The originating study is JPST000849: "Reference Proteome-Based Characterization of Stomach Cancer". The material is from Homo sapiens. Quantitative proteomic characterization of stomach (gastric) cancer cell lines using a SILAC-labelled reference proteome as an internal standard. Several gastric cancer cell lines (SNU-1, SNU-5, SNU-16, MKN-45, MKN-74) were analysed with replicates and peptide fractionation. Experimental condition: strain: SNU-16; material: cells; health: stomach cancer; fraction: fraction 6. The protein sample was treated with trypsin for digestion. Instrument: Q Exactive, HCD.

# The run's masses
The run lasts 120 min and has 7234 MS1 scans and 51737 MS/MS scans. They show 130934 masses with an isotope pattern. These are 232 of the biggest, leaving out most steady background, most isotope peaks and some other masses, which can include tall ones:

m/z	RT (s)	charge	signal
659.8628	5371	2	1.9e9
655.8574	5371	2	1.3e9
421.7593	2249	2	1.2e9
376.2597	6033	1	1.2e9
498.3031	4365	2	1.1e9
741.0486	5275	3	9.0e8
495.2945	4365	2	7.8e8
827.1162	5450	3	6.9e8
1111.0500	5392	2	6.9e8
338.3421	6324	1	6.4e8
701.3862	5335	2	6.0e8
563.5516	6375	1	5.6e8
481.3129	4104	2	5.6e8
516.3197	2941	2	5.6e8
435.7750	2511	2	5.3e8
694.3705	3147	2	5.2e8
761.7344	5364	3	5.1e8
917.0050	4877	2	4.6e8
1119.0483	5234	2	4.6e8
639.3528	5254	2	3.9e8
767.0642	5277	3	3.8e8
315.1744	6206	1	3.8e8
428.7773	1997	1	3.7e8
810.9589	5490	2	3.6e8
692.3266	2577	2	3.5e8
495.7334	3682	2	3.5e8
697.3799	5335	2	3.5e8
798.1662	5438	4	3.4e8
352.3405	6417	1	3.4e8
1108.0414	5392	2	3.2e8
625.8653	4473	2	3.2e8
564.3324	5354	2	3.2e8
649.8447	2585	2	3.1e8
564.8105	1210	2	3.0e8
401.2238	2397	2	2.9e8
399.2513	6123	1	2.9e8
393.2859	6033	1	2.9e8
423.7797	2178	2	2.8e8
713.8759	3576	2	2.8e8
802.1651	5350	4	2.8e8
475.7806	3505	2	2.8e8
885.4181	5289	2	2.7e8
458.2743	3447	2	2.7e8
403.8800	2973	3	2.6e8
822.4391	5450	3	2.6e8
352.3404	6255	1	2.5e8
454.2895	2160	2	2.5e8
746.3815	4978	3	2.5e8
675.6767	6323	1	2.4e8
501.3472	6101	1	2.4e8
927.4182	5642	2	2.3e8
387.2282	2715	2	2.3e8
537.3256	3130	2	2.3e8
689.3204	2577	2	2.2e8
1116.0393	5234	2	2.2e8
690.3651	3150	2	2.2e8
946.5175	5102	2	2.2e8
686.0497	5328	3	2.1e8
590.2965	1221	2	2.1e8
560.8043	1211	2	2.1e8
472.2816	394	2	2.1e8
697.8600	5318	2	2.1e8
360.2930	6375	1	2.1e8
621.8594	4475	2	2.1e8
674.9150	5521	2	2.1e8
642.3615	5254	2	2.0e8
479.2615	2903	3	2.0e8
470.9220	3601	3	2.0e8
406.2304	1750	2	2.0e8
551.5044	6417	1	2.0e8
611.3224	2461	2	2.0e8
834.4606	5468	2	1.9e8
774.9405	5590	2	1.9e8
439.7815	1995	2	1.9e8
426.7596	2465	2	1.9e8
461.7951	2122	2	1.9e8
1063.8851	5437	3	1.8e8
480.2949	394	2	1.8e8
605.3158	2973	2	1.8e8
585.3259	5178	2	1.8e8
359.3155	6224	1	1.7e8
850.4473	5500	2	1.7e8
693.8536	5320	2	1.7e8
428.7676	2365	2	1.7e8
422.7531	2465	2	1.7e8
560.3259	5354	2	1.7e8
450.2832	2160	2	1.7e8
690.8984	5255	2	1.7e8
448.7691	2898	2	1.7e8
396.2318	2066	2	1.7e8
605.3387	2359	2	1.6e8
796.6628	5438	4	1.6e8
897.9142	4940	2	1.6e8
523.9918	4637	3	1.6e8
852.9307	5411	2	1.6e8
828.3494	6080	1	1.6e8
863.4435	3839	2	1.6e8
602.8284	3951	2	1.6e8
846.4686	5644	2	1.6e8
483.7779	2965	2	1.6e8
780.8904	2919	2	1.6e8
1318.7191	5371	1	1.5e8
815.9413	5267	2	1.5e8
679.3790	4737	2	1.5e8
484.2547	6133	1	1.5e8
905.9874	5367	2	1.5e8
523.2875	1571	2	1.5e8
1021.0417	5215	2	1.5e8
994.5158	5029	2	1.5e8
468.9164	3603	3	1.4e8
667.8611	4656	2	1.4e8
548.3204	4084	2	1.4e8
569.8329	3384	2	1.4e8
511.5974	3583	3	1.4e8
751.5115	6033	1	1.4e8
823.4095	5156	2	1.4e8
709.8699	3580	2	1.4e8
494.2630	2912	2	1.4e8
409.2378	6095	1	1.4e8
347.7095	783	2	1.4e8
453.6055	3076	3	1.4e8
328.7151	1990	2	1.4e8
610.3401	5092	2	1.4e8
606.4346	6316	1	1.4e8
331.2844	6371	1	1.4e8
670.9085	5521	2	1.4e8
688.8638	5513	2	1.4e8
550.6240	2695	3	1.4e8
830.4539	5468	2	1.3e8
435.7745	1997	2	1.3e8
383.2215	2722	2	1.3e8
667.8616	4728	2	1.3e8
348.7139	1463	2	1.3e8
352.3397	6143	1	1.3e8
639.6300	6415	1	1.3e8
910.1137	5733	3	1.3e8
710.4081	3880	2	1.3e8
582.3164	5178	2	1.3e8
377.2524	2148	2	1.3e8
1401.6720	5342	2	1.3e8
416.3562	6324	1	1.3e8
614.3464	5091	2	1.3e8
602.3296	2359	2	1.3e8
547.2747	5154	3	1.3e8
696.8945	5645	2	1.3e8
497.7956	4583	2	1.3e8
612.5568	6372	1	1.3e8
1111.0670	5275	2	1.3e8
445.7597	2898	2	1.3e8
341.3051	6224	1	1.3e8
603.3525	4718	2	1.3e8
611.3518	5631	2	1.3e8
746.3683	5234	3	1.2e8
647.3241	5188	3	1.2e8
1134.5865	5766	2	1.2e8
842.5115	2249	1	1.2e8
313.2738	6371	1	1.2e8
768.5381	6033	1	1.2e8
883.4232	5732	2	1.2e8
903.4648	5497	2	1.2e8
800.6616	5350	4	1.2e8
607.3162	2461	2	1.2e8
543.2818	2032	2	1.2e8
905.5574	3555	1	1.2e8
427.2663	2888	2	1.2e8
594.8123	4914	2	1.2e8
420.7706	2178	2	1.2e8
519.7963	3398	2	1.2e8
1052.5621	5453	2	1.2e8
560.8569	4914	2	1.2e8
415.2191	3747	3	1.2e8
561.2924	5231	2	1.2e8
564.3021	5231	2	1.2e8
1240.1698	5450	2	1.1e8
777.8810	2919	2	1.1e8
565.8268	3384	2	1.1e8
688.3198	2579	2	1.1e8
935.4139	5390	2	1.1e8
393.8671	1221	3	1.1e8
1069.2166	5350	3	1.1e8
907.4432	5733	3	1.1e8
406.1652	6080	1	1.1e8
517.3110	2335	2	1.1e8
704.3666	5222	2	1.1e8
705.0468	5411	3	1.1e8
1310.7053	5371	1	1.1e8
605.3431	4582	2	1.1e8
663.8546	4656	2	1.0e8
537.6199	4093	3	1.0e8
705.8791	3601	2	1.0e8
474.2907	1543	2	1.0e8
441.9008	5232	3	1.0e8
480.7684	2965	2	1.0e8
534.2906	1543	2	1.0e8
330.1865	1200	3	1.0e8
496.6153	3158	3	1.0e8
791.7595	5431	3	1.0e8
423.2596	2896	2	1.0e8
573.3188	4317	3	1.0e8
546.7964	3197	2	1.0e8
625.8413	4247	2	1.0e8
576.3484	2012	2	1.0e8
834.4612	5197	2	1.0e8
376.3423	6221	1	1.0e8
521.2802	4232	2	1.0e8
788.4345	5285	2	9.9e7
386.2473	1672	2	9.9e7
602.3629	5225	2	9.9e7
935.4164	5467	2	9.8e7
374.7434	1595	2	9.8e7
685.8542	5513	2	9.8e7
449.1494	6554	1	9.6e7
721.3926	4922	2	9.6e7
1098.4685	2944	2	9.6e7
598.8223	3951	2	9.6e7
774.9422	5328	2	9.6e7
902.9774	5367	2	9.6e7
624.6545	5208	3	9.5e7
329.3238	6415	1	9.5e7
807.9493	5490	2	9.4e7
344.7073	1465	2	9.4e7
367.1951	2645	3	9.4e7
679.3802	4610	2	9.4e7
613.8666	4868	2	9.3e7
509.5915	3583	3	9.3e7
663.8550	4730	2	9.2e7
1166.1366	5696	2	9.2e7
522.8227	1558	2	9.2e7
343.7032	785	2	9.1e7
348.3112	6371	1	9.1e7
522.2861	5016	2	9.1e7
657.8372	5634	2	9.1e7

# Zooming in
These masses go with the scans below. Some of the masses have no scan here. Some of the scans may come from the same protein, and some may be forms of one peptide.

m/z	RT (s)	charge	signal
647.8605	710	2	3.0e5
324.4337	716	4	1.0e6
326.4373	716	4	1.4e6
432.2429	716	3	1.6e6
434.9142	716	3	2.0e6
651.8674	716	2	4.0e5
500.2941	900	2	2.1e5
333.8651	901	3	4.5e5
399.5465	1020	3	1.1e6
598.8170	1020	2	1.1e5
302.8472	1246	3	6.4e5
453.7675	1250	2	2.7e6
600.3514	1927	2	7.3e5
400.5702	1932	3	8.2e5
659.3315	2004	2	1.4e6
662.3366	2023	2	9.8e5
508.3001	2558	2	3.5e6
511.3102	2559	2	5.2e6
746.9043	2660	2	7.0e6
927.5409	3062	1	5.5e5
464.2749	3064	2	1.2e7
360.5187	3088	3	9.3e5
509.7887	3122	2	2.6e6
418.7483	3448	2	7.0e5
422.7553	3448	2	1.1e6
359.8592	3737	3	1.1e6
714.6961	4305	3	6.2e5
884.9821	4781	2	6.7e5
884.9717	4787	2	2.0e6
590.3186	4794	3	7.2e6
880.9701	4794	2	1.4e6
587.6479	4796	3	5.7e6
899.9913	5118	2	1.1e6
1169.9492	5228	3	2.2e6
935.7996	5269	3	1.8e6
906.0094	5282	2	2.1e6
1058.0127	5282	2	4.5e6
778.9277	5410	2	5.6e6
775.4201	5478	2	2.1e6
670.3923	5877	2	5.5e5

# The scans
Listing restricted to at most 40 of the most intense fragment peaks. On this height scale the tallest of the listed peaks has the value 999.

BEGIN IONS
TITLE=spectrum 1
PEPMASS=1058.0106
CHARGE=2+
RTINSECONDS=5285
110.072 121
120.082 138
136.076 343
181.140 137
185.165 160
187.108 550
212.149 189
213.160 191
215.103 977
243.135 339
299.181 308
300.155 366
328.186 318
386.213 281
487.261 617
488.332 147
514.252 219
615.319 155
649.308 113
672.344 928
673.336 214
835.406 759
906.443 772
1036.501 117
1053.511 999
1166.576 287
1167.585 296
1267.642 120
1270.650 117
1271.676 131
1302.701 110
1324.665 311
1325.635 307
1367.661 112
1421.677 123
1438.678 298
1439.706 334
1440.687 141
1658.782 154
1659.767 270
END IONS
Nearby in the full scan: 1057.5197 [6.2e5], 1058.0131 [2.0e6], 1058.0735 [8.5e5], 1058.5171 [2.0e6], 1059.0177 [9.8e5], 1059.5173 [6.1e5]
Leading candidate: DVLEGYNGTIFAYGQTSSGK[Label:13C(6)15N(2)]
Est. probability: 99%
Source protein: Kinesin-1 heavy chain (KIF5B, P33176) (or a close relative)
Fragment assignments: y2 +GK[Label:13C(6)15N(2)] (212.149), y3 +S (299.181), y4 +S (386.213), y5 +T (487.261), y6 +Q (615.319), y7 +G (672.344), y8 +Y (835.406), y9 +A (906.443), y10 +F (1053.511), y12 +TI (1267.642), y13 +G (1324.665), y16 +GYN (1658.782), b2 +DV (215.103), b3 +L (328.186), b5 +EG (514.252), y14-NH3 (1421.677), a2 (187.108), internal VL-CO (185.165), internal VL (213.160), internal LE (243.135), internal LEG (300.155), Imm-F (120.082), Imm-Y (136.076)

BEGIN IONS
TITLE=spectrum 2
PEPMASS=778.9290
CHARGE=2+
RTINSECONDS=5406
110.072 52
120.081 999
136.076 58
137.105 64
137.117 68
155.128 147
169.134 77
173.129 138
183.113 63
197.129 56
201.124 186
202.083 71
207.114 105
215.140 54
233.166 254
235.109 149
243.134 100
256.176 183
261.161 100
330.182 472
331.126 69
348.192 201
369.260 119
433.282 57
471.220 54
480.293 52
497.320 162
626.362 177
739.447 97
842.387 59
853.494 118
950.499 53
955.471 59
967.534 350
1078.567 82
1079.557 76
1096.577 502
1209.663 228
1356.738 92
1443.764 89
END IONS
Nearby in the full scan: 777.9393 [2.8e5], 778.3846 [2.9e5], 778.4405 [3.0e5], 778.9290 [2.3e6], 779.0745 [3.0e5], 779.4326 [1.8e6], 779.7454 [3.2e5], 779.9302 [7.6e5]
Leading candidate: ISFLENNLEQLTK[Label:13C(6)15N(2)]
Est. probability: 99%
Source protein: Kinesin-1 heavy chain (KIF5B, P33176) (or a close relative)
Fragment assignments: y1 +K[Label:13C(6)15N(2)] (155.128), y2 +T (256.176), y3 +L (369.260), y4 +Q (497.320), y5 +E (626.362), y6 +L (739.447), y7 +N (853.494), y8 +N (967.534), y9 +E (1096.577), y10 +L (1209.663), y11 +F (1356.738), y12 +S (1443.764), b2 +IS (201.124), b3 +F (348.192), y1-H2O (137.117), y4-NH3 (480.293), y8-NH3 (950.499), y9-H2O (1078.567), y9-NH3 (1079.557), b2-H2O (183.113), b3-H2O (330.182), a2 (173.129), internal LT-H2O (197.129), internal SF-CO (207.114), internal LT (215.140), internal FL-CO (233.166), internal SF (235.109), internal LE (243.134), internal FL (261.161), internal LENN (471.220), Imm-F (120.081)

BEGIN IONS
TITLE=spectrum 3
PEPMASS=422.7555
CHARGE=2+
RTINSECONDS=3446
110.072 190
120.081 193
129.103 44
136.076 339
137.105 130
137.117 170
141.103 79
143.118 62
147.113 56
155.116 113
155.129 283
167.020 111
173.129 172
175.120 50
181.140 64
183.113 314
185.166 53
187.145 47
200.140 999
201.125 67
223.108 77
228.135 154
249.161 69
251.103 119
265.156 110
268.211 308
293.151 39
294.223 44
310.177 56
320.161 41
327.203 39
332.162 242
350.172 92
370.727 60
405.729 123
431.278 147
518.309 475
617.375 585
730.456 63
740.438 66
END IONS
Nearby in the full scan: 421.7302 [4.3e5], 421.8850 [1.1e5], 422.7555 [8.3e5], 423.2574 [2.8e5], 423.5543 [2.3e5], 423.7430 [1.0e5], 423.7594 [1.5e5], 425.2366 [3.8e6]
Leading candidate: NLVSYLK[Label:13C(6)15N(2)]
Est. probability: 99%
Source protein: RNA-binding protein 15 (RBM15, Q96T37) (or a close relative)
Fragment assignments: y1 +K[Label:13C(6)15N(2)] (155.129), y2 +L (268.211), y3 +Y (431.278), y4 +S (518.309), y5 +V (617.375), y6 +L (730.456), b2 +NL (228.135), b3 +V (327.203), y1-H2O (137.117), b3-NH3 (310.177), a2 (200.140), internal SY-CO (223.108), internal SY (251.103), internal VSY-H2O (332.162), internal VSY (350.172), Imm-Y (136.076)

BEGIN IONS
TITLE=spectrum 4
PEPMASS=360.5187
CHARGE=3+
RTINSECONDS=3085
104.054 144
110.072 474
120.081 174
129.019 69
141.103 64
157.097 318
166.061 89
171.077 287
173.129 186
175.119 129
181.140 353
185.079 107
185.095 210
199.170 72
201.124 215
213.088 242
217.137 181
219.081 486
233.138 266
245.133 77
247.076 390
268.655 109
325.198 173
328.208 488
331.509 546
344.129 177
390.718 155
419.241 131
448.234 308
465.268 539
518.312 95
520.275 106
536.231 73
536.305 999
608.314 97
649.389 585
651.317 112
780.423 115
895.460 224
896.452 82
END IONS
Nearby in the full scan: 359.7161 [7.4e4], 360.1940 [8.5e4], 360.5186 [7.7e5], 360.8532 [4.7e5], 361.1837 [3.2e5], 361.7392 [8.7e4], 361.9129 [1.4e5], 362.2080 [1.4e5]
Leading candidate: SPDMLAHFR[Label:13C(6)]
Est. probability: 99%
Source protein: AP-1 complex subunit gamma-1 (AP1G1, O43747)
Fragment assignments: y1 +R[Label:13C(6)] (181.140), y2 +F (328.208), y3 +H (465.268), y3(2+) (233.138), y4 +A (536.305), y4(2+) (268.655), y5 +L (649.389), y5(2+) (325.198), y6 +M (780.423), y6(2+) (390.718), y7 +D (895.460), y7(2+) (448.234), y8(3+) +P (331.509), b2 +SP (185.095), a2 (157.097), internal PD (213.088), internal ML-CO (217.137), internal DM-CO (219.081), internal ML (245.133), internal DM (247.076), internal PDM (344.129), Imm-M (104.054), Imm-H (110.072), Imm-F (120.081)

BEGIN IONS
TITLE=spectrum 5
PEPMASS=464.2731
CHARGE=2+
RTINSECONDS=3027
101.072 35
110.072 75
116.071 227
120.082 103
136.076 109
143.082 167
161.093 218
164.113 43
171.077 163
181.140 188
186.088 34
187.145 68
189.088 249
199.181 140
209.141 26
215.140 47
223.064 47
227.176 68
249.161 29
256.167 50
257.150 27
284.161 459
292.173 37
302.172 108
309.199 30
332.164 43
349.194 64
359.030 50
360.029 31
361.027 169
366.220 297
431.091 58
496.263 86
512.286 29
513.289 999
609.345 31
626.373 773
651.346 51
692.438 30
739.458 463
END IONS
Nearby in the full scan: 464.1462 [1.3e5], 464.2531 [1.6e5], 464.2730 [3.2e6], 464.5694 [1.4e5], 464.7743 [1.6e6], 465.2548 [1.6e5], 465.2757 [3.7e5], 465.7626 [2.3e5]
Leading candidate: STLLFGQR[Label:13C(6)]
Est. probability: 99%
Source protein: Kinesin-1 heavy chain (KIF5B, P33176)
Fragment assignments: y1 +R[Label:13C(6)] (181.140), y2 +Q (309.199), y3 +G (366.220), y4 +F (513.289), y4(2+) (257.150), y5 +L (626.373), y6 +L (739.458), b2 +ST (189.088), b3 +L (302.172), y1-NH3 (164.113), y2-NH3 (292.173), y3-NH3 (349.194), y4-NH3 (496.263), y5-NH3 (609.345), b2-H2O (171.077), b3-H2O (284.161), a2 (161.093), internal GQ (186.088), internal TL-CO (187.145), internal LL-CO (199.181), internal TL (215.140), internal LL (227.176), Imm-Q (101.072), Imm-F (120.082)

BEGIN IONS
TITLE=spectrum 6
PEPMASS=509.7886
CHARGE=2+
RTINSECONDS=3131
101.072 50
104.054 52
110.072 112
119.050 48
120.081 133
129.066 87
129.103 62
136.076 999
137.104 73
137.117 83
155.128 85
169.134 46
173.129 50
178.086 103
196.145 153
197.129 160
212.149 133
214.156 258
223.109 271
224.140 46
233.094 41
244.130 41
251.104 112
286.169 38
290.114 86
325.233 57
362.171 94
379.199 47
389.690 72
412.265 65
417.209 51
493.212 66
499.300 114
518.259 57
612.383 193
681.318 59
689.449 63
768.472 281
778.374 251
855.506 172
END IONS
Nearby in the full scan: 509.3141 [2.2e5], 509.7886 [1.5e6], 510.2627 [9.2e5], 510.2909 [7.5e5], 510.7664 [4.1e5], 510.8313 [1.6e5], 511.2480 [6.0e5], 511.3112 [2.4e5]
Leading candidate: YSGVLSSIGK[Label:13C(6)15N(2)]
Est. probability: 99%
Source protein: Mitochondrial carrier homolog 1 (MTCH1, Q9NZJ7)
Fragment assignments: y1 +K[Label:13C(6)15N(2)] (155.128), y2 +G (212.149), y3 +I (325.233), y4 +S (412.265), y5 +S (499.300), y6 +L (612.383), y8 +GV (768.472), y9 +S (855.506), b2 +YS (251.104), y1-H2O (137.117), b2-H2O (233.094), b3-H2O (290.114), a2 (223.109), internal SGV (244.130), Imm-Y (136.076)

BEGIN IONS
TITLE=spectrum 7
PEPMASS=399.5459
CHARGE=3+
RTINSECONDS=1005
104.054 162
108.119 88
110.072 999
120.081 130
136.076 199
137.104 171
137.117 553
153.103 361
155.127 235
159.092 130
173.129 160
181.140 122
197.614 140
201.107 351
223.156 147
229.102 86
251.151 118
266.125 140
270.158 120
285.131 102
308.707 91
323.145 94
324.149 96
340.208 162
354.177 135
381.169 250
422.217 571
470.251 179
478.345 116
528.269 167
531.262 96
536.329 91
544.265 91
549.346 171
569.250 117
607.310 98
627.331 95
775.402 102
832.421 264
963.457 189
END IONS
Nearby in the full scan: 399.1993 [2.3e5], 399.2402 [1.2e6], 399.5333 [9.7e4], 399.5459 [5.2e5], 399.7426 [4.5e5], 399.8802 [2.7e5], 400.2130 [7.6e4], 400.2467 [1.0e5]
Leading candidate: K[Label:13C(6)15N(2)]PMGPAHWEK[Label:13C(6)15N(2)]
Est. probability: 99%
Source protein: Protein FAM98A (FAM98A, Q8NCA5)
Fragment assignments: y1 +K[Label:13C(6)15N(2)] (155.127), y3 +WE (470.251), y4 +H (607.310), y6 +PA (775.402), y7 +G (832.421), y8 +M (963.457), y9(3+) +P (354.177), y1-H2O (137.117), Imm-M (104.054), Imm-H (110.072), Imm-W (159.092)

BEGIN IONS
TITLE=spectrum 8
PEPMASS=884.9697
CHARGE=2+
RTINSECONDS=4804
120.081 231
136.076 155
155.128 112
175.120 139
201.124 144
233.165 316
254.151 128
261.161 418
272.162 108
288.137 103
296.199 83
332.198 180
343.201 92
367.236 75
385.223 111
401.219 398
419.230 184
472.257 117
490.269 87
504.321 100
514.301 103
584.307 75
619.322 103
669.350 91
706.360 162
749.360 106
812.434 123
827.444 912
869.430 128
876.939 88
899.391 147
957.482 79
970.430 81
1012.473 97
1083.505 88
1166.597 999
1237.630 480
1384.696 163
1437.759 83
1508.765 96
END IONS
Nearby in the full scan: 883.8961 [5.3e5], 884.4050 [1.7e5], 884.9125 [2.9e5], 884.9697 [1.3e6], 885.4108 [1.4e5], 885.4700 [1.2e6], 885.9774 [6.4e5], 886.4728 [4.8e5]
Leading candidate: IFASIAPSIYGHEDIK[Label:13C(6)15N(2)]
Est. probability: 90%
Source protein: DNA replication licensing factor MCM2 (MCM2, P49736)
Fragment assignments: y1 +K[Label:13C(6)15N(2)] (155.128), y6 (706.360), y7 +Y (869.430), y10 +PSI (1166.597), y11 +A (1237.630), y11(2+) (619.322), y13 +SI (1437.759), b2 +IF (261.161), b3 +A (332.198), b4 +S (419.230), b4-H2O (401.219), b5-H2O (514.301), a2 (233.165), internal SI (201.124), internal ASI-H2O (254.151), internal ASI (272.162), internal ASIA (343.201), Imm-F (120.081), Imm-Y (136.076)

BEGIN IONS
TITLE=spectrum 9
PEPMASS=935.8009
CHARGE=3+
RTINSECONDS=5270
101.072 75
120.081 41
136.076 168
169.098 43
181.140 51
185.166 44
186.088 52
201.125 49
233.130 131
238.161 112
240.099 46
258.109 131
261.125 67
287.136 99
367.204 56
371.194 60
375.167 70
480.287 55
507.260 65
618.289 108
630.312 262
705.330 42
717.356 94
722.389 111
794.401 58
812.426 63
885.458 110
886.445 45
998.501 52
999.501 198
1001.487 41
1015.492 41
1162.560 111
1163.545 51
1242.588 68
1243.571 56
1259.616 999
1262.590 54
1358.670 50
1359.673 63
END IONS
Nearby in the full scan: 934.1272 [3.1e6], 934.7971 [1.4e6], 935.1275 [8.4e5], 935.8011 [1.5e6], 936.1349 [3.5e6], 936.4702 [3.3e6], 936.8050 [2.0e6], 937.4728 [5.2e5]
Leading candidate: TSSISGPLSPAYTGQVPYNYNQLEGR[Label:13C(6)]
Est. probability: 90%
Source protein: Isoform 2 of Spectrin beta chain, non-erythrocytic 1 (SPTBN1, Q01082-3)
Fragment assignments: y1 +R[Label:13C(6)] (181.140), y2 +G (238.161), y3 +E (367.204), y4 +L (480.287), y6 +NQ (722.389), y7 +Y (885.458), y8 +N (999.501), y9 +Y (1162.560), y10 +P (1259.616), y11 +V (1358.670), b7 (630.312), b11 (998.501), y10-NH3 (1242.588), b3-H2O (258.109), b4-H2O (371.194), b9-H2O (812.426), internal PA (169.098), internal GQ (186.088), internal SI (201.125), internal PY-CO (233.130), internal PY (261.125), internal TGQ (287.136), internal PYN (375.167), internal PAYTGQ (618.289), Imm-Q (101.072), Imm-Y (136.076), y11 iso1 (1359.673)

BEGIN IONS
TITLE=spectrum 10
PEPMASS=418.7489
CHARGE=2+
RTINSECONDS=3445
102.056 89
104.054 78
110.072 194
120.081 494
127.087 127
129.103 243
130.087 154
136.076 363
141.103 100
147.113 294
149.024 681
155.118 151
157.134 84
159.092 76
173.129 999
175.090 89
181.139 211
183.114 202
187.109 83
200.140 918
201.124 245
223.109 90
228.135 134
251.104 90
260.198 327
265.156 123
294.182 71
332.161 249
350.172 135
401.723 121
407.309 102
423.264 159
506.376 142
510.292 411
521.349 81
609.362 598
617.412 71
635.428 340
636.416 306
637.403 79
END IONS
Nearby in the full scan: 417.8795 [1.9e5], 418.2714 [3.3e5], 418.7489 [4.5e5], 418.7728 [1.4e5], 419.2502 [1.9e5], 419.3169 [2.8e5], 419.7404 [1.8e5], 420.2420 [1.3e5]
Relative to scan 3, this peptide measures about 8.01 Da lighter. Shared peaks include that scan's b2. Shifted by that mass: that scan's y1 to 147.113, y2 to 260.198, y3 to 423.264, y4 to 510.292, y5 to 609.362.
Leading candidate: NLVSYLK
Est. probability: 98%
Source protein: RNA-binding protein 15 (RBM15, Q96T37) (or a close relative)
Fragment assignments: y1 +K (147.113), y2 +L (260.198), y3 +Y (423.264), y4 +S (510.292), y5 +V (609.362), b2 +NL (228.135), y1-H2O (129.103), y1-NH3 (130.087), a2 (200.140), internal VSY-H2O (332.161), internal VSY (350.172), Imm-Y (136.076)

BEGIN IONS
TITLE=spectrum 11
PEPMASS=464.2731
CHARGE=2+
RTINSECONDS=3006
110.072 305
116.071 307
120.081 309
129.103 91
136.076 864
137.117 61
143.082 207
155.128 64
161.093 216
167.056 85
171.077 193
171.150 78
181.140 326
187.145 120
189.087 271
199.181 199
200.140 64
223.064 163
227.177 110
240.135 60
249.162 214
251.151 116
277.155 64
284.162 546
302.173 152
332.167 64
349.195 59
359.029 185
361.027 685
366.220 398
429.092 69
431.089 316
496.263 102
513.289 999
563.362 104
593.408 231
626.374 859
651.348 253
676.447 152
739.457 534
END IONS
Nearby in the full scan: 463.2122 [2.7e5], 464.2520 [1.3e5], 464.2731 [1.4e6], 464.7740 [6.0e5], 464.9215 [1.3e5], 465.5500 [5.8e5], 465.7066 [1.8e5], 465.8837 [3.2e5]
The same precursor as scan 5 and at about the same time. Recurring here: that scan's b2, b3, y1, y3, y4, y5 and y6.
Leading candidate: STLLFGQR[Label:13C(6)]
Est. probability: 99%
Source protein: Kinesin-1 heavy chain (KIF5B, P33176)
Fragment assignments: y1 +R[Label:13C(6)] (181.140), y3 +GQ (366.220), y4 +F (513.289), y5 +L (626.374), y6 +L (739.457), b2 +ST (189.087), b3 +L (302.173), y3-NH3 (349.195), y4-NH3 (496.263), b2-H2O (171.077), b3-H2O (284.162), a2 (161.093), internal LL-CO (199.181), internal LL (227.177), Imm-F (120.081)

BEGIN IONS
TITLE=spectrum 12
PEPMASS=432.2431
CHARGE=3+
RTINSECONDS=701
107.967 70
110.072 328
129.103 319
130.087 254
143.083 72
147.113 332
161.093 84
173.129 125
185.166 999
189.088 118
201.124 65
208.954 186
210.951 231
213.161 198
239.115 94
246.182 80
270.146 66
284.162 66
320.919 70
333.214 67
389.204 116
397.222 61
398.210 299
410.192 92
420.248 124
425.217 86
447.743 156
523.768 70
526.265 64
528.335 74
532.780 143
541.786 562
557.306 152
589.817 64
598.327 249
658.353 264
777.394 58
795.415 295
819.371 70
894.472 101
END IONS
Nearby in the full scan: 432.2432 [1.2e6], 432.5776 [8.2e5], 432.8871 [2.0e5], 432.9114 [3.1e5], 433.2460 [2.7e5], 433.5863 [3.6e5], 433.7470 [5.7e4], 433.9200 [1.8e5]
Leading candidate: VLSTVHTHSSVK
Est. probability: 99%
Source protein: Aminoacyl tRNA synthase complex-interacting multifunctional protein 2 (AIMP2, Q13155)
Fragment assignments: y1 +K (147.113), y2 +V (246.182), y3 +S (333.214), y4 +S (420.248), y5 +H (557.306), y6 +T (658.353), y7 +H (795.415), y7(2+) (398.210), y8(2+) +V (447.743), y10(2+) +ST (541.786), y11(2+) +L (598.327), b2 +VL (213.161), y1-H2O (129.103), y1-NH3 (130.087), y7-H2O(2+) (389.204), y10-H2O(2+) (532.780), y11-NH3(2+) (589.817), a2 (185.166), internal ST-CO (161.093), internal LS-CO (173.129), internal ST (189.088), internal LS (201.124), internal HT (239.115), internal STVH (425.217), Imm-H (110.072)

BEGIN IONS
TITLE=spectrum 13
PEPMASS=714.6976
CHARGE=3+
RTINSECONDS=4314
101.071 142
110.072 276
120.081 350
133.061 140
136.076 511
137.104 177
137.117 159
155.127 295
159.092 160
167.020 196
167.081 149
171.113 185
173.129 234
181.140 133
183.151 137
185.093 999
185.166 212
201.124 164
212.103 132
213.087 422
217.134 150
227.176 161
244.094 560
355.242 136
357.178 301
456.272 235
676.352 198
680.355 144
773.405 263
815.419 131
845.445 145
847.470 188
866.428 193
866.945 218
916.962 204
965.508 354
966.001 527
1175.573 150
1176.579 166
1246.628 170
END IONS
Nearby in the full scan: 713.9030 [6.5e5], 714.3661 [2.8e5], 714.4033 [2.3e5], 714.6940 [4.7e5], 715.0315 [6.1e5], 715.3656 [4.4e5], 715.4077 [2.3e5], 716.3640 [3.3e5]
Leading candidate: DPPTWSVLAGHSHTVSDSIK[Label:13C(6)15N(2)]
Est. probability: 90%
Source protein: Talin-2 (TLN2, Q9Y4G6)
Fragment assignments: y1 +K[Label:13C(6)15N(2)] (155.127), y3 +SI (355.242), y11 (1175.573), y12 +A (1246.628), y13(2+) +L (680.355), y15(2+) +SV (773.405), y17(2+) +TW (916.962), y18(2+) +P (965.508), y19(3+) +P (676.352), b2 +DP (213.087), y1-H2O (137.117), a2 (185.093), Imm-H (110.072), Imm-W (159.092), y18(2+) iso1 (966.001), y11 iso1 (1176.579)

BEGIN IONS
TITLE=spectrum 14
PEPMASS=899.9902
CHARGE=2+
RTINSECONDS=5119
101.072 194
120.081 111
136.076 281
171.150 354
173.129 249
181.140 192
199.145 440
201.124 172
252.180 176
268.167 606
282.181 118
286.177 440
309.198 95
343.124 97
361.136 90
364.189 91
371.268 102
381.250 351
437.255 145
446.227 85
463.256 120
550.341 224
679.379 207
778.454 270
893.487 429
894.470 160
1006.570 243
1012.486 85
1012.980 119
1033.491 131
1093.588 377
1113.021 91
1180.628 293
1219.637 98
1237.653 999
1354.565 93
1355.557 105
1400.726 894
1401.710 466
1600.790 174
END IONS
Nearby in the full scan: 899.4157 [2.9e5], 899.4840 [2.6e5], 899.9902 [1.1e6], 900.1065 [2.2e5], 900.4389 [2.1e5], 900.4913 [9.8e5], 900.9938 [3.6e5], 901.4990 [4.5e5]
Leading candidate: VVSIYGSSIDVELQQR[Label:13C(6)]
Est. probability: 99%
Source protein: AP-1 complex subunit gamma-1 (AP1G1, O43747)
Fragment assignments: y1 +R[Label:13C(6)] (181.140), y2 +Q (309.198), y3 +Q (437.255), y4 +L (550.341), y5 +E (679.379), y6 +V (778.454), y7 +D (893.487), y8 +I (1006.570), y9 +S (1093.588), y10 +S (1180.628), y11 +G (1237.653), y12 +Y (1400.726), b2 +VV (199.145), b3 +S (286.177), y11-H2O (1219.637), b3-H2O (268.167), b4-H2O (381.250), a2 (171.150), internal SI-CO (173.129), internal SI (201.124), internal SIY (364.189), internal VSIY (463.256), Imm-Q (101.072), Imm-Y (136.076)

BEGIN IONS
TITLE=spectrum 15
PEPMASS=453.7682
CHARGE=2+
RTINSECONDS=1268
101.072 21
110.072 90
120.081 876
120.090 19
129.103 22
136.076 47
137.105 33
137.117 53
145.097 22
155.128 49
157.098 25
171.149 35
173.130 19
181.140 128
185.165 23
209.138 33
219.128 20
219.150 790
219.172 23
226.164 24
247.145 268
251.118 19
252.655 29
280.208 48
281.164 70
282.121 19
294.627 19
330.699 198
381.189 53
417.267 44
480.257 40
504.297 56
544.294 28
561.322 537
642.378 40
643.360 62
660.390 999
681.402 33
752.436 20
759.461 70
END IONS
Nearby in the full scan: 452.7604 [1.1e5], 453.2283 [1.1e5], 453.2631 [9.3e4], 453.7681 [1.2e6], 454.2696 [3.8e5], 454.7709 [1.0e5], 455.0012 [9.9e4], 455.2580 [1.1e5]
Leading candidate: FVVGSHVR[Label:13C(6)]
Est. probability: 99%
Source protein: DNA replication licensing factor MCM2 (MCM2, P49736)
Fragment assignments: y1 +R[Label:13C(6)] (181.140), y2 +V (280.208), y3 +H (417.267), y4 +S (504.297), y4(2+) (252.655), y5 +G (561.322), y5(2+) (281.164), y6 +V (660.390), y6(2+) (330.699), y7 +V (759.461), b2 +FV (247.145), y5-NH3 (544.294), y6-H2O (642.378), y6-NH3 (643.360), a2 (219.150), internal VG-CO (129.103), internal VG (157.098), internal GSH (282.121), internal VGSH (381.189), Imm-H (110.072), Imm-F (120.081)

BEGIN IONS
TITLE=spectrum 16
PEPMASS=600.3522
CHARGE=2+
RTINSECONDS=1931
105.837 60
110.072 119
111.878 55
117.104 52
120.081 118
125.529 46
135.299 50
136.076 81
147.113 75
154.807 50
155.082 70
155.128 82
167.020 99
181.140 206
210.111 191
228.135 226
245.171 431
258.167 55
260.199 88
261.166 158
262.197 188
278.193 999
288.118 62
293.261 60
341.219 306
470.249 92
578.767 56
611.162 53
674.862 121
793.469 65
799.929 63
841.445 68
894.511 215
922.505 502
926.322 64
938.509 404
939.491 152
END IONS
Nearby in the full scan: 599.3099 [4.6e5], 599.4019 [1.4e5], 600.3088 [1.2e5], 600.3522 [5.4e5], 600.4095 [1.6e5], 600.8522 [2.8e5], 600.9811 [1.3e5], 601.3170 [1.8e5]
Leading candidate: VR[Label:13C(6)]PAYSLEPR[Label:13C(6)]
Est. probability: 99%
Source protein: RNA-binding protein 15 (RBM15, Q96T37)
Fragment assignments: y1 +R[Label:13C(6)] (181.140), y2 +P (278.193), y7 (841.445), y8 +P (938.509), b2 +VR[Label:13C(6)] (262.197), b7 (793.469), b8 +E (922.505), y2-NH3 (261.166), b2-NH3 (245.171), a8 (894.511), Imm-Y (136.076)

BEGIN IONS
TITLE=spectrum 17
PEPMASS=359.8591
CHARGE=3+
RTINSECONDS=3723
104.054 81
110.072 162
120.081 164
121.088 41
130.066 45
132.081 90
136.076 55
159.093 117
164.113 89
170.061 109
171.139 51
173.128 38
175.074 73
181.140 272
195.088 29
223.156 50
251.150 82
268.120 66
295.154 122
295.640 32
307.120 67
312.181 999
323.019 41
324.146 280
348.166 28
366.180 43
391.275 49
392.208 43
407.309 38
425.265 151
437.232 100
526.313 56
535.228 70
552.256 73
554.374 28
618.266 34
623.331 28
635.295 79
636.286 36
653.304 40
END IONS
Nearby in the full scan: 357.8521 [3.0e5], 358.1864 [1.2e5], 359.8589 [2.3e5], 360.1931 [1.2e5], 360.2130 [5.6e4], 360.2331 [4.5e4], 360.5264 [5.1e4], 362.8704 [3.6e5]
Leading candidate: WHIDTIMR[Label:13C(6)]
Est. probability: 99%
Source protein: AP-1 complex subunit gamma-1 (AP1G1, O43747)
Fragment assignments: y1 +R[Label:13C(6)] (181.140), y2 +M (312.181), y3 +I (425.265), y4 +T (526.313), b2 +WH (324.146), b3 +I (437.232), b4 +D (552.256), b5 +T (653.304), y1-NH3 (164.113), y2-NH3 (295.154), y5-H2O (623.331), b5-H2O (635.295), internal HI-CO (223.156), internal HI (251.150), internal HID (366.180), Imm-M (104.054), Imm-H (110.072), Imm-W (159.093)

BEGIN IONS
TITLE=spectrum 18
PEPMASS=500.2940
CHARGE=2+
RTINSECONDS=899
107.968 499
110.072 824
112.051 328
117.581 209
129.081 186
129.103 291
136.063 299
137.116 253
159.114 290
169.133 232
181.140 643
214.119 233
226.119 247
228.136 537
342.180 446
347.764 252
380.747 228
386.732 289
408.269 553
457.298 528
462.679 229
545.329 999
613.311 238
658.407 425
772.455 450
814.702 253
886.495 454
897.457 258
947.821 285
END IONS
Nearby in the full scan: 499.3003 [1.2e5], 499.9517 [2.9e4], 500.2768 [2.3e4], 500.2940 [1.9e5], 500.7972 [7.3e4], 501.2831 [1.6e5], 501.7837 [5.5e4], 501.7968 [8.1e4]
Leading candidate: LNNLHVQR[Label:13C(6)]
Est. probability: 99%
Source protein: Glucose-induced degradation protein 8 homolog (GID8, Q9NWU2)
Fragment assignments: y1 +R[Label:13C(6)] (181.140), y3 +VQ (408.269), y4 +H (545.329), y5 +L (658.407), y6 +N (772.455), y6(2+) (386.732), y7 +N (886.495), b2 +LN (228.136), b3 +N (342.180), Imm-H (110.072)

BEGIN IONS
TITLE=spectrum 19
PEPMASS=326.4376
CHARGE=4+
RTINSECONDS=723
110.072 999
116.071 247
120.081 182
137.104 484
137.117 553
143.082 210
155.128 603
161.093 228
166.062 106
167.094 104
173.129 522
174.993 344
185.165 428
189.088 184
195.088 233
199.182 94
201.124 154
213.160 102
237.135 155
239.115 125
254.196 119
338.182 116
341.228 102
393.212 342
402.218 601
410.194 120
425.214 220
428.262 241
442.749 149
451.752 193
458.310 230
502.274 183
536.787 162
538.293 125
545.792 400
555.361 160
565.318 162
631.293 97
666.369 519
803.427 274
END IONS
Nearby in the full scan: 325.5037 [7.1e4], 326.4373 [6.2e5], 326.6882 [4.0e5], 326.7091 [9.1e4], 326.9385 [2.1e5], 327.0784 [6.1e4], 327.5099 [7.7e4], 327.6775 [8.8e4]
Compared with scan 12, this peptide measures about 8.01 Da heavier. Shared peaks include that scan's b2. Shifted by that mass: scan 12's y1 to 155.128, y2 to 254.196, y3 to 341.228, y4 to 428.262, y5 to 565.318.
Leading candidate: VLSTVHTHSSVK[Label:13C(6)15N(2)]
Est. probability: 99%
Source protein: Aminoacyl tRNA synthase complex-interacting multifunctional protein 2 (AIMP2, Q13155)
Fragment assignments: y1 +K[Label:13C(6)15N(2)] (155.128), y2 +V (254.196), y3 +S (341.228), y4 +S (428.262), y5 +H (565.318), y6 +T (666.369), y7 +H (803.427), y7(2+) (402.218), y8(2+) +V (451.752), y9(2+) +T (502.274), y10(2+) +S (545.792), b2 +VL (213.160), y1-H2O (137.117), y7-H2O(2+) (393.212), y8-H2O(2+) (442.749), y10-H2O(2+) (536.787), a2 (185.165), internal ST-CO (161.093), internal LS-CO (173.129), internal ST (189.088), internal LS (201.124), internal VH (237.135), internal HT (239.115), internal TVH (338.182), internal STVH (425.214), Imm-H (110.072)

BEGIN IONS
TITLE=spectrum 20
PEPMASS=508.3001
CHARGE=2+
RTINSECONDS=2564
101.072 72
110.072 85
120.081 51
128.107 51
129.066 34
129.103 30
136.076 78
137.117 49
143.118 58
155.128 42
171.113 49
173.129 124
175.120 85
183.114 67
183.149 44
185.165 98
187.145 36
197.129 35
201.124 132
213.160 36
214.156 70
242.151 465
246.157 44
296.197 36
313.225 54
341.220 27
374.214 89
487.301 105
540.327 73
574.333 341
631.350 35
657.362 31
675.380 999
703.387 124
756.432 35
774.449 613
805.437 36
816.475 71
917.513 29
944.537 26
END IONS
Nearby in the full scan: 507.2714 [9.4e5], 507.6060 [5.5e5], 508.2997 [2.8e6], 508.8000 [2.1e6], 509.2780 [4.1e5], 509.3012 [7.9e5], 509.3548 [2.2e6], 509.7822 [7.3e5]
Leading candidate: AGIVTSLQAR
Est. probability: 99%
Source protein: DNA replication licensing factor MCM2 (MCM2, P49736)
Fragment assignments: y1 +R (175.120), y2 +A (246.157), y3 +Q (374.214), y4 +L (487.301), y5 +S (574.333), y6 +T (675.380), y7 +V (774.449), b2 +AG (129.066), b3 +I (242.151), b4 +V (341.220), y7-H2O (756.432), a2 (101.072), a3 (214.156), a4 (313.225), internal GI-CO (143.118), internal GI (171.113), internal VT-CO (173.129), internal VT-H2O (183.114), internal IV-CO (185.165), internal VT (201.124), internal IV (213.160)

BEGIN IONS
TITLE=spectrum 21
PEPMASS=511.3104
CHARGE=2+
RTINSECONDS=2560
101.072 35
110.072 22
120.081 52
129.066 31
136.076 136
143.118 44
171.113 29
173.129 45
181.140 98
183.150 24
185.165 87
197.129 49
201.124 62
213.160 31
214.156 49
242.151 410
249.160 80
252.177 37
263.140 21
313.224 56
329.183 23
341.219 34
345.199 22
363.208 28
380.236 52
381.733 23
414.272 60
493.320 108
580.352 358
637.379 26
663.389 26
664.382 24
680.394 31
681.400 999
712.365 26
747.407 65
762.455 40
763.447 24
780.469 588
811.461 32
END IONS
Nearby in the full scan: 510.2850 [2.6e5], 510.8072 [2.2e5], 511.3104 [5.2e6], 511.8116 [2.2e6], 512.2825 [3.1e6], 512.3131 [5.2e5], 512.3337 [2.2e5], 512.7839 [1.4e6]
Compared with scan 20, this peptide measures about 6.02 Da heavier. The peaks in common include scan 20's b2, b3 and b4. Moved by the same mass: scan 20's y1 to 181.140, y2 to 252.177, y3 to 380.236, y4 to 493.320, y5 to 580.352.
Leading candidate: AGIVTSLQAR[Label:13C(6)]
Est. probability: 99%
Source protein: DNA replication licensing factor MCM2 (MCM2, P49736)
Fragment assignments: y1 +R[Label:13C(6)] (181.140), y2 +A (252.177), y3 +Q (380.236), y4 +L (493.320), y5 +S (580.352), y6 +T (681.400), y7 +V (780.469), b2 +AG (129.066), b3 +I (242.151), b4 +V (341.219), y3-NH3 (363.208), y6-H2O (663.389), y7-H2O (762.455), y7-NH3 (763.447), y7-H2O(2+) (381.733), a2 (101.072), a3 (214.156), a4 (313.224), internal GI-CO (143.118), internal GI (171.113), internal VT-CO (173.129), internal IV-CO (185.165), internal VT (201.124), internal IV (213.160), internal SLQ (329.183)

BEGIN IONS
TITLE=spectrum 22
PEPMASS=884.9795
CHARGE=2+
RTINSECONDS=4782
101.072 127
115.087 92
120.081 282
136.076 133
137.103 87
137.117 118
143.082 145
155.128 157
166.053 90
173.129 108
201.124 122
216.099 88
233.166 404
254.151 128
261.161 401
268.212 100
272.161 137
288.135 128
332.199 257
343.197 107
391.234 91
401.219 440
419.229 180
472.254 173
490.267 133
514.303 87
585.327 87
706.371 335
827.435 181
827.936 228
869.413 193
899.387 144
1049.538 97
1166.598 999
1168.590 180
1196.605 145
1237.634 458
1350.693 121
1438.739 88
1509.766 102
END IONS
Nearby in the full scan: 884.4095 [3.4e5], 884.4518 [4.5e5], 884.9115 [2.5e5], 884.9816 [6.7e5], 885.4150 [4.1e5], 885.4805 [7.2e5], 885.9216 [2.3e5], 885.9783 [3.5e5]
The same precursor as scan 8 and at about the same time. Shared peaks include that scan's b2, b3, b4, y1, y6, y7, y10 and y11.
Leading candidate: IFASIAPSIYGHEDIK[Label:13C(6)15N(2)]
Est. probability: 90%
Source protein: DNA replication licensing factor MCM2 (MCM2, P49736)
Fragment assignments: y1 +K[Label:13C(6)15N(2)] (155.128), y2 +I (268.212), y6 (706.371), y7 +Y (869.413), y10 +PSI (1166.598), y11 +A (1237.634), b2 +IF (261.161), b3 +A (332.199), b4 +S (419.229), y1-H2O (137.117), b4-H2O (401.219), b5-H2O (514.303), a2 (233.166), a4 (391.234), internal SI-CO (173.129), internal SI (201.124), internal ASI-H2O (254.151), internal ASI (272.161), internal ASIA (343.197), Imm-F (120.081), Imm-Y (136.076)

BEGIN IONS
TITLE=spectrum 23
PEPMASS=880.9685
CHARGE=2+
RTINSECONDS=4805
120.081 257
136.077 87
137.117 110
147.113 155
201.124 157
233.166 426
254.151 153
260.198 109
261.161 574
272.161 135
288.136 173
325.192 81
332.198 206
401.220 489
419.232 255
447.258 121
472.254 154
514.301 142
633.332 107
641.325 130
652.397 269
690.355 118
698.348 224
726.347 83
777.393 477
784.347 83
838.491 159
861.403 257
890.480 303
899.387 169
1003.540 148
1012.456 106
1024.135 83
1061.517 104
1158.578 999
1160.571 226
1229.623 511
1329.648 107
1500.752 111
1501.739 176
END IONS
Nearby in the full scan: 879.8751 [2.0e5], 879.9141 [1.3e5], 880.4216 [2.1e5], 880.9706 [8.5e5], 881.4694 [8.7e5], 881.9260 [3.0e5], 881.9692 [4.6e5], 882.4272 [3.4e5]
Relative to scan 8, this peptide measures about 8.00 Da lighter. The peaks in common include that scan's b2, b3 and b4. Shifted by that mass: scan 8's y6 to 698.348, y10 to 1158.578, y11 to 1229.623.
Leading candidate: IFASIAPSIYGHEDIK
Est. probability: 99%
Source protein: DNA replication licensing factor MCM2 (MCM2, P49736)
Fragment assignments: y1 +K (147.113), y2 +I (260.198), y5 +HED (641.325), y6 +G (698.348), y7 +Y (861.403), y9 +SI (1061.517), y10 +P (1158.578), y11 +A (1229.623), y14 +ASI (1500.752), b2 +IF (261.161), b3 +A (332.198), b4 +S (419.232), b14 (1501.739), b4-H2O (401.220), b5-H2O (514.301), a2 (233.166), internal SI (201.124), internal ASI-H2O (254.151), internal ASI (272.161), Imm-F (120.081), Imm-Y (136.077)

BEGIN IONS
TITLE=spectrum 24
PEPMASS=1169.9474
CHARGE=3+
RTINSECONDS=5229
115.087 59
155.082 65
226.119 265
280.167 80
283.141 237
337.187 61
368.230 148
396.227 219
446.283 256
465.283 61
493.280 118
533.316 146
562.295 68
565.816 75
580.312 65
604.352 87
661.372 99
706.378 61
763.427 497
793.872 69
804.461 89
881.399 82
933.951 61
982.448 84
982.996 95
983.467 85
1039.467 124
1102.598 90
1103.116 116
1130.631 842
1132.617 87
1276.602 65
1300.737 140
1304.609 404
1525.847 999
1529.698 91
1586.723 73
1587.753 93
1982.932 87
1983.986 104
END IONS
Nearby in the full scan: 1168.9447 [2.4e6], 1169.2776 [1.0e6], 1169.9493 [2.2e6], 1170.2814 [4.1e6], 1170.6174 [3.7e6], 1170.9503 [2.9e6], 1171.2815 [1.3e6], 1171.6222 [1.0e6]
Leading candidate: VSGEEELHTGPPAPQGPLSVPQGLPTQSLASPPAR[Label:13C(6)]
Est. probability: 90%
Source protein: Serine/threonine-protein phosphatase 6 regulatory subunit 1 (PPP6R1, Q9UPN7)
Fragment assignments: y4 (446.283), y5 +S (533.316), y6 +A (604.352), y8 +SL (804.461), y11 +PTQ (1130.631), y11(2+) (565.816), y13 +GL (1300.737), y15 +PQ (1525.847), y15(2+) (763.427), y22(2+) (1102.598), b8 (881.399), b9 +T (982.448), b10 +G (1039.467), b13 +PPA (1304.609), b15 +PQ (1529.698), b16 +G (1586.723), b16(2+) (793.872), y14-NH3(2+) (706.378), b3-H2O (226.119), b19-NH3(2+) (933.951), b20-H2O(2+) (982.996), b20-NH3(2+) (983.467), internal GP (155.082), internal PQG (283.141), internal PQGPL (493.280), internal PQGPLS (580.312)

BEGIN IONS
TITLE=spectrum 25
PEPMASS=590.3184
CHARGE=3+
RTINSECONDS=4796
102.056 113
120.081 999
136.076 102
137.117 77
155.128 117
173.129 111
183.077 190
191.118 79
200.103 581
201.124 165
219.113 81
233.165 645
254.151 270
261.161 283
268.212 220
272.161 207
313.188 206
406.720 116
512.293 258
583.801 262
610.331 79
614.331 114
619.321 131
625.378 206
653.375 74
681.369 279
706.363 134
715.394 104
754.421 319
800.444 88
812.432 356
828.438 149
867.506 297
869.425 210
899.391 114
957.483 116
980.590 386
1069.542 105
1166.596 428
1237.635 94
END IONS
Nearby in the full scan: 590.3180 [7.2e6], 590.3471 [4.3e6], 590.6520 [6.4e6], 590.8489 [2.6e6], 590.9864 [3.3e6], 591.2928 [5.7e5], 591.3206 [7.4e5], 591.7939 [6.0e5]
Same neutral mass as scan 8, in a different charge state and at about the same time. Recurring here: that scan's b2, y1, y6, y7, y10, y11 and y11(2+).
Leading candidate: IFASIAPSIYGHEDIK[Label:13C(6)15N(2)]
Est. probability: 99%
Source protein: DNA replication licensing factor MCM2 (MCM2, P49736)
Fragment assignments: y1 +K[Label:13C(6)15N(2)] (155.128), y2 +I (268.212), y6 (706.363), y7 +Y (869.425), y9 +SI (1069.542), y10 +P (1166.596), y10(2+) (583.801), y11 +A (1237.635), y11(2+) (619.321), y15(2+) (828.438), b2 +IF (261.161), y1-H2O (137.117), a2 (233.165), internal SI-CO (173.129), internal FA-CO (191.118), internal SI (201.124), internal FA (219.113), internal ASI-H2O (254.151), internal ASI (272.161), Imm-E (102.056), Imm-F (120.081), Imm-Y (136.076)

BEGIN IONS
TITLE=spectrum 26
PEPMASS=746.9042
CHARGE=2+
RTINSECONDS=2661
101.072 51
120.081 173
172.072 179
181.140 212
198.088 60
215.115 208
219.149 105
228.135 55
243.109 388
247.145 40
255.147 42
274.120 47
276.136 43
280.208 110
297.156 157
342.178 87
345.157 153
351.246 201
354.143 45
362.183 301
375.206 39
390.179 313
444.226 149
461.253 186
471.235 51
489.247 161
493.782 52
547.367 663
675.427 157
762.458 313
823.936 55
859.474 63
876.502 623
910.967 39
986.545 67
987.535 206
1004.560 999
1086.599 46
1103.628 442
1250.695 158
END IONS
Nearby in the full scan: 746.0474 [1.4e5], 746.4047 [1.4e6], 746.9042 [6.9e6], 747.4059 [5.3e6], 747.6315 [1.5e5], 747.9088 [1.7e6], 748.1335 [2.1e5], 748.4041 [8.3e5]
Leading candidate: GGGAFVQNSQPVAVR[Label:13C(6)]
Est. probability: 99%
Source protein: Kinesin-1 heavy chain (KIF5B, P33176)
Fragment assignments: y1 +R[Label:13C(6)] (181.140), y2 +V (280.208), y3 +A (351.246), y5 +PV (547.367), y6 +Q (675.427), y7 +S (762.458), y8 +N (876.502), y9 +Q (1004.560), y10 +V (1103.628), y11 +F (1250.695), b3 +GGG (172.072), b4 +A (243.109), b5 +F (390.179), b6 +V (489.247), y8-NH3 (859.474), y9-H2O (986.545), y9-NH3 (987.535), y9-H2O(2+) (493.782), y10-NH3 (1086.599), b6-H2O (471.235), a4 (215.115), a5 (362.183), a6 (461.253), internal FV-CO (219.149), internal VQ (228.135), internal FV (247.145), internal GAF (276.136), internal VQN (342.178), internal FVQ (375.206), Imm-Q (101.072), Imm-F (120.081)

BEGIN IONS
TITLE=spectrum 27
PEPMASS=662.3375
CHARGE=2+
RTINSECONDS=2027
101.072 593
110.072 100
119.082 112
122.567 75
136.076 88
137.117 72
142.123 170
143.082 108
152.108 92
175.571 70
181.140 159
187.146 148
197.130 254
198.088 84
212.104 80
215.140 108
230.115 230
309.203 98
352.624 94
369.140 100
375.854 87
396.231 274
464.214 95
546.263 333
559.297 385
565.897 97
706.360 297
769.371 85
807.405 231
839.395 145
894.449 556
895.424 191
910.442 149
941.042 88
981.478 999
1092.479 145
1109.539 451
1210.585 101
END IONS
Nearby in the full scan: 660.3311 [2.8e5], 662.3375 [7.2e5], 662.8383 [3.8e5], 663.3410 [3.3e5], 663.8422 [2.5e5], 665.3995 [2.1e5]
Leading candidate: LTQSSTFYSQR[Label:13C(6)]
Est. probability: 99%
Source protein: Mitochondrial inner membrane m-AAA protease component paraplegin (SPG7, Q9UQ90)
Fragment assignments: y1 +R[Label:13C(6)] (181.140), y3 +SQ (396.231), y4 +Y (559.297), y5 +F (706.360), y6 +T (807.405), y7 +S (894.449), y8 +S (981.478), y9 +Q (1109.539), y10 +T (1210.585), b2 +LT (215.140), y9-H2O(2+) (546.263), b2-H2O (197.130), b8-H2O (910.442), a2 (187.146), internal TQ-H2O (212.104), internal TQ (230.115), Imm-Q (101.072), Imm-Y (136.076)

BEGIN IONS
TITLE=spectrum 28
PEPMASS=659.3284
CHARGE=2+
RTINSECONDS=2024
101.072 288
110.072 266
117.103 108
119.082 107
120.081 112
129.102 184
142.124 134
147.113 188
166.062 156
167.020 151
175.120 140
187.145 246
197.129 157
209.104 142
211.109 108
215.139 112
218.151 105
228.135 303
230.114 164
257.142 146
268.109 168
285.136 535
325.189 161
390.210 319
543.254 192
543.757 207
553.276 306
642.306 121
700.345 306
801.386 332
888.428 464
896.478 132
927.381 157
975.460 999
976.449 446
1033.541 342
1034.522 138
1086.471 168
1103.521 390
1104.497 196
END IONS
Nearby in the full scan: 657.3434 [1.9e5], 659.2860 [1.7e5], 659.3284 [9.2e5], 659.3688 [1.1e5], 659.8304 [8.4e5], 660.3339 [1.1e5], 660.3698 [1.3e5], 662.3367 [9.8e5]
Against scan 27, the neutral mass is about 6.02 Da lighter. The peaks in common include that scan's b2. Moved by the same mass: scan 27's y1 to 175.120, y3 to 390.210, y4 to 553.276, y5 to 700.345, y6 to 801.386.
Leading candidate: LTQSSTFYSQR
Est. probability: 99%
Source protein: Mitochondrial inner membrane m-AAA protease component paraplegin (SPG7, Q9UQ90)
Fragment assignments: y1 +R (175.120), y3 +SQ (390.210), y4 +Y (553.276), y5 +F (700.345), y6 +T (801.386), y7 +S (888.428), y8 +S (975.460), y9 +Q (1103.521), b2 +LT (215.139), y9-NH3 (1086.471), y9-H2O(2+) (543.254), y9-NH3(2+) (543.757), b2-H2O (197.129), b3-H2O (325.189), a2 (187.145), internal TQ (230.114), Imm-Q (101.072), Imm-F (120.081)

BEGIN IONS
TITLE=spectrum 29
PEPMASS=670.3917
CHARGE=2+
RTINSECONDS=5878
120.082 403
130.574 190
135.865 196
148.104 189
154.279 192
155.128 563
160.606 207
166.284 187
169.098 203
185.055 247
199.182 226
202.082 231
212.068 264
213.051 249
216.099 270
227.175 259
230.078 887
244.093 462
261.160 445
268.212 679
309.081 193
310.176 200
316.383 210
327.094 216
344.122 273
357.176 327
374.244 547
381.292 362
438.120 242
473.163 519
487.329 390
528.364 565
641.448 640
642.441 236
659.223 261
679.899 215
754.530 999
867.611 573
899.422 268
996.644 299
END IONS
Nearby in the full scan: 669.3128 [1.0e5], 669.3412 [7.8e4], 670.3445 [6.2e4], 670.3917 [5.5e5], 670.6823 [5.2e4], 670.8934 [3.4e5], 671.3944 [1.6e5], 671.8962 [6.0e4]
Leading candidate: DNNELLLFILK[Label:13C(6)15N(2)]
Est. probability: 99%
Source protein: DNA replication licensing factor MCM2 (MCM2, P49736)
Fragment assignments: y1 +K[Label:13C(6)15N(2)] (155.128), y2 +L (268.212), y3 +I (381.292), y4 +F (528.364), y5 +L (641.448), y6 +L (754.530), y7 +L (867.611), y8 +E (996.644), b2 +DN (230.078), b3 +N (344.122), b4 +E (473.163), b2-H2O (212.068), b2-NH3 (213.051), b3-NH3 (327.094), a2 (202.082), internal LL-CO (199.182), internal NE-CO (216.099), internal LL (227.175), internal NE (244.093), internal LF (261.160), internal NEL (357.176), internal LLF (374.244), internal LLLF (487.329), Imm-F (120.082)

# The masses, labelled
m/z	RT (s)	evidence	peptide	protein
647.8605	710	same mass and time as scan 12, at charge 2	VLSTVHTHSSVK	AIMP2
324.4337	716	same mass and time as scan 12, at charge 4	VLSTVHTHSSVK	AIMP2
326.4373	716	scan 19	VLSTVHTHSSVK[Label:13C(6)15N(2)]	AIMP2
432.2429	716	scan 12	VLSTVHTHSSVK	AIMP2
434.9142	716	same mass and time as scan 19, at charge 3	VLSTVHTHSSVK[Label:13C(6)15N(2)]	AIMP2
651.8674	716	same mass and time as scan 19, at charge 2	VLSTVHTHSSVK[Label:13C(6)15N(2)]	AIMP2
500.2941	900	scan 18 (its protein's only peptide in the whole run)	LNNLHVQR[Label:13C(6)]	GID8 (rests on one peptide)
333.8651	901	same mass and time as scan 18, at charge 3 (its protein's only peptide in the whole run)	LNNLHVQR[Label:13C(6)]	GID8 (rests on one peptide)
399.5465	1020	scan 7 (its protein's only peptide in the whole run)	K[Label:13C(6)15N(2)]PMGPAHWEK[Label:13C(6)15N(2)]	FAM98A (rests on one peptide)
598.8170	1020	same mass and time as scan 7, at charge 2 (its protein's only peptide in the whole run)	K[Label:13C(6)15N(2)]PMGPAHWEK[Label:13C(6)15N(2)]	FAM98A (rests on one peptide)
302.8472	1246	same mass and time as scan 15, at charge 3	FVVGSHVR[Label:13C(6)]	MCM2
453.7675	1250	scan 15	FVVGSHVR[Label:13C(6)]	MCM2
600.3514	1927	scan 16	VR[Label:13C(6)]PAYSLEPR[Label:13C(6)]	RBM15
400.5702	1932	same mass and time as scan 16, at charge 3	VR[Label:13C(6)]PAYSLEPR[Label:13C(6)]	RBM15
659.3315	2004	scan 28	LTQSSTFYSQR	SPG7
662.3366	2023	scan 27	LTQSSTFYSQR[Label:13C(6)]	SPG7
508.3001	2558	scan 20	AGIVTSLQAR	MCM2
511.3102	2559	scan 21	AGIVTSLQAR[Label:13C(6)]	MCM2
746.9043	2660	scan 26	GGGAFVQNSQPVAVR[Label:13C(6)]	KIF5B
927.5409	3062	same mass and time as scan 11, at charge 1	STLLFGQR[Label:13C(6)]	KIF5B
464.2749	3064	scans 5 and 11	STLLFGQR[Label:13C(6)]	KIF5B
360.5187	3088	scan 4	SPDMLAHFR[Label:13C(6)]	AP1G1
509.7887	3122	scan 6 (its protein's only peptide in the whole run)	YSGVLSSIGK[Label:13C(6)15N(2)]	MTCH1 (rests on one peptide)
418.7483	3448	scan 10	NLVSYLK	RBM15 (or a close relative)
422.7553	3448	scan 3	NLVSYLK[Label:13C(6)15N(2)]	RBM15 (or a close relative)
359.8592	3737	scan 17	WHIDTIMR[Label:13C(6)]	AP1G1
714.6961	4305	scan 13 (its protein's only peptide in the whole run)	DPPTWSVLAGHSHTVSDSIK[Label:13C(6)15N(2)]	TLN2 (rests on one peptide)
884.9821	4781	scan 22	IFASIAPSIYGHEDIK[Label:13C(6)15N(2)]	MCM2
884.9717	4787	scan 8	IFASIAPSIYGHEDIK[Label:13C(6)15N(2)]	MCM2
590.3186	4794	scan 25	IFASIAPSIYGHEDIK[Label:13C(6)15N(2)]	MCM2
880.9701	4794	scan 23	IFASIAPSIYGHEDIK	MCM2
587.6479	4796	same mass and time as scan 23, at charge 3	IFASIAPSIYGHEDIK	MCM2
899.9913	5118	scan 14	VVSIYGSSIDVELQQR[Label:13C(6)]	AP1G1
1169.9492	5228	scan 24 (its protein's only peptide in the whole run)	VSGEEELHTGPPAPQGPLSVPQGLPTQSLASPPAR[Label:13C(6)]	PPP6R1 (rests on one peptide)
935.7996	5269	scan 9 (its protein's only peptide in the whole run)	TSSISGPLSPAYTGQVPYNYNQLEGR[Label:13C(6)]	SPTBN1 (rests on one peptide)
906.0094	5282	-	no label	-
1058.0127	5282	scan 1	DVLEGYNGTIFAYGQTSSGK[Label:13C(6)15N(2)]	KIF5B (or a close relative)
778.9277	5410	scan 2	ISFLENNLEQLTK[Label:13C(6)15N(2)]	KIF5B (or a close relative)
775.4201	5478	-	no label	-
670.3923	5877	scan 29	DNNELLLFILK[Label:13C(6)15N(2)]	MCM2

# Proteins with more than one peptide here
- Scans 1, 2, 5, 11 and 26: 4 peptides of Kinesin-1 heavy chain (KIF5B, P33176). These scans cover residues 72-91, 314-321, 832-844 and 942-956 of its 963 residues. 2 of the peptides could also come from a close relative.
- Scans 3, 10 and 16: 2 peptides of RNA-binding protein 15 (RBM15, Q96T37). These scans cover residues 339-348 and 890-896 of its 977 residues. 1 of the peptides could also come from a close relative.
- Scans 4, 14 and 17: 3 peptides of AP-1 complex subunit gamma-1 (AP1G1, O43747). These scans cover residues 205-213, 417-424 and 547-562 of its 822 residues.
- Scans 8, 15, 20, 21, 22, 23, 25 and 29: 4 peptides of DNA replication licensing factor MCM2 (MCM2, P49736). These scans cover residues 477-492, 614-623, 678-685 and 827-837 of its 904 residues.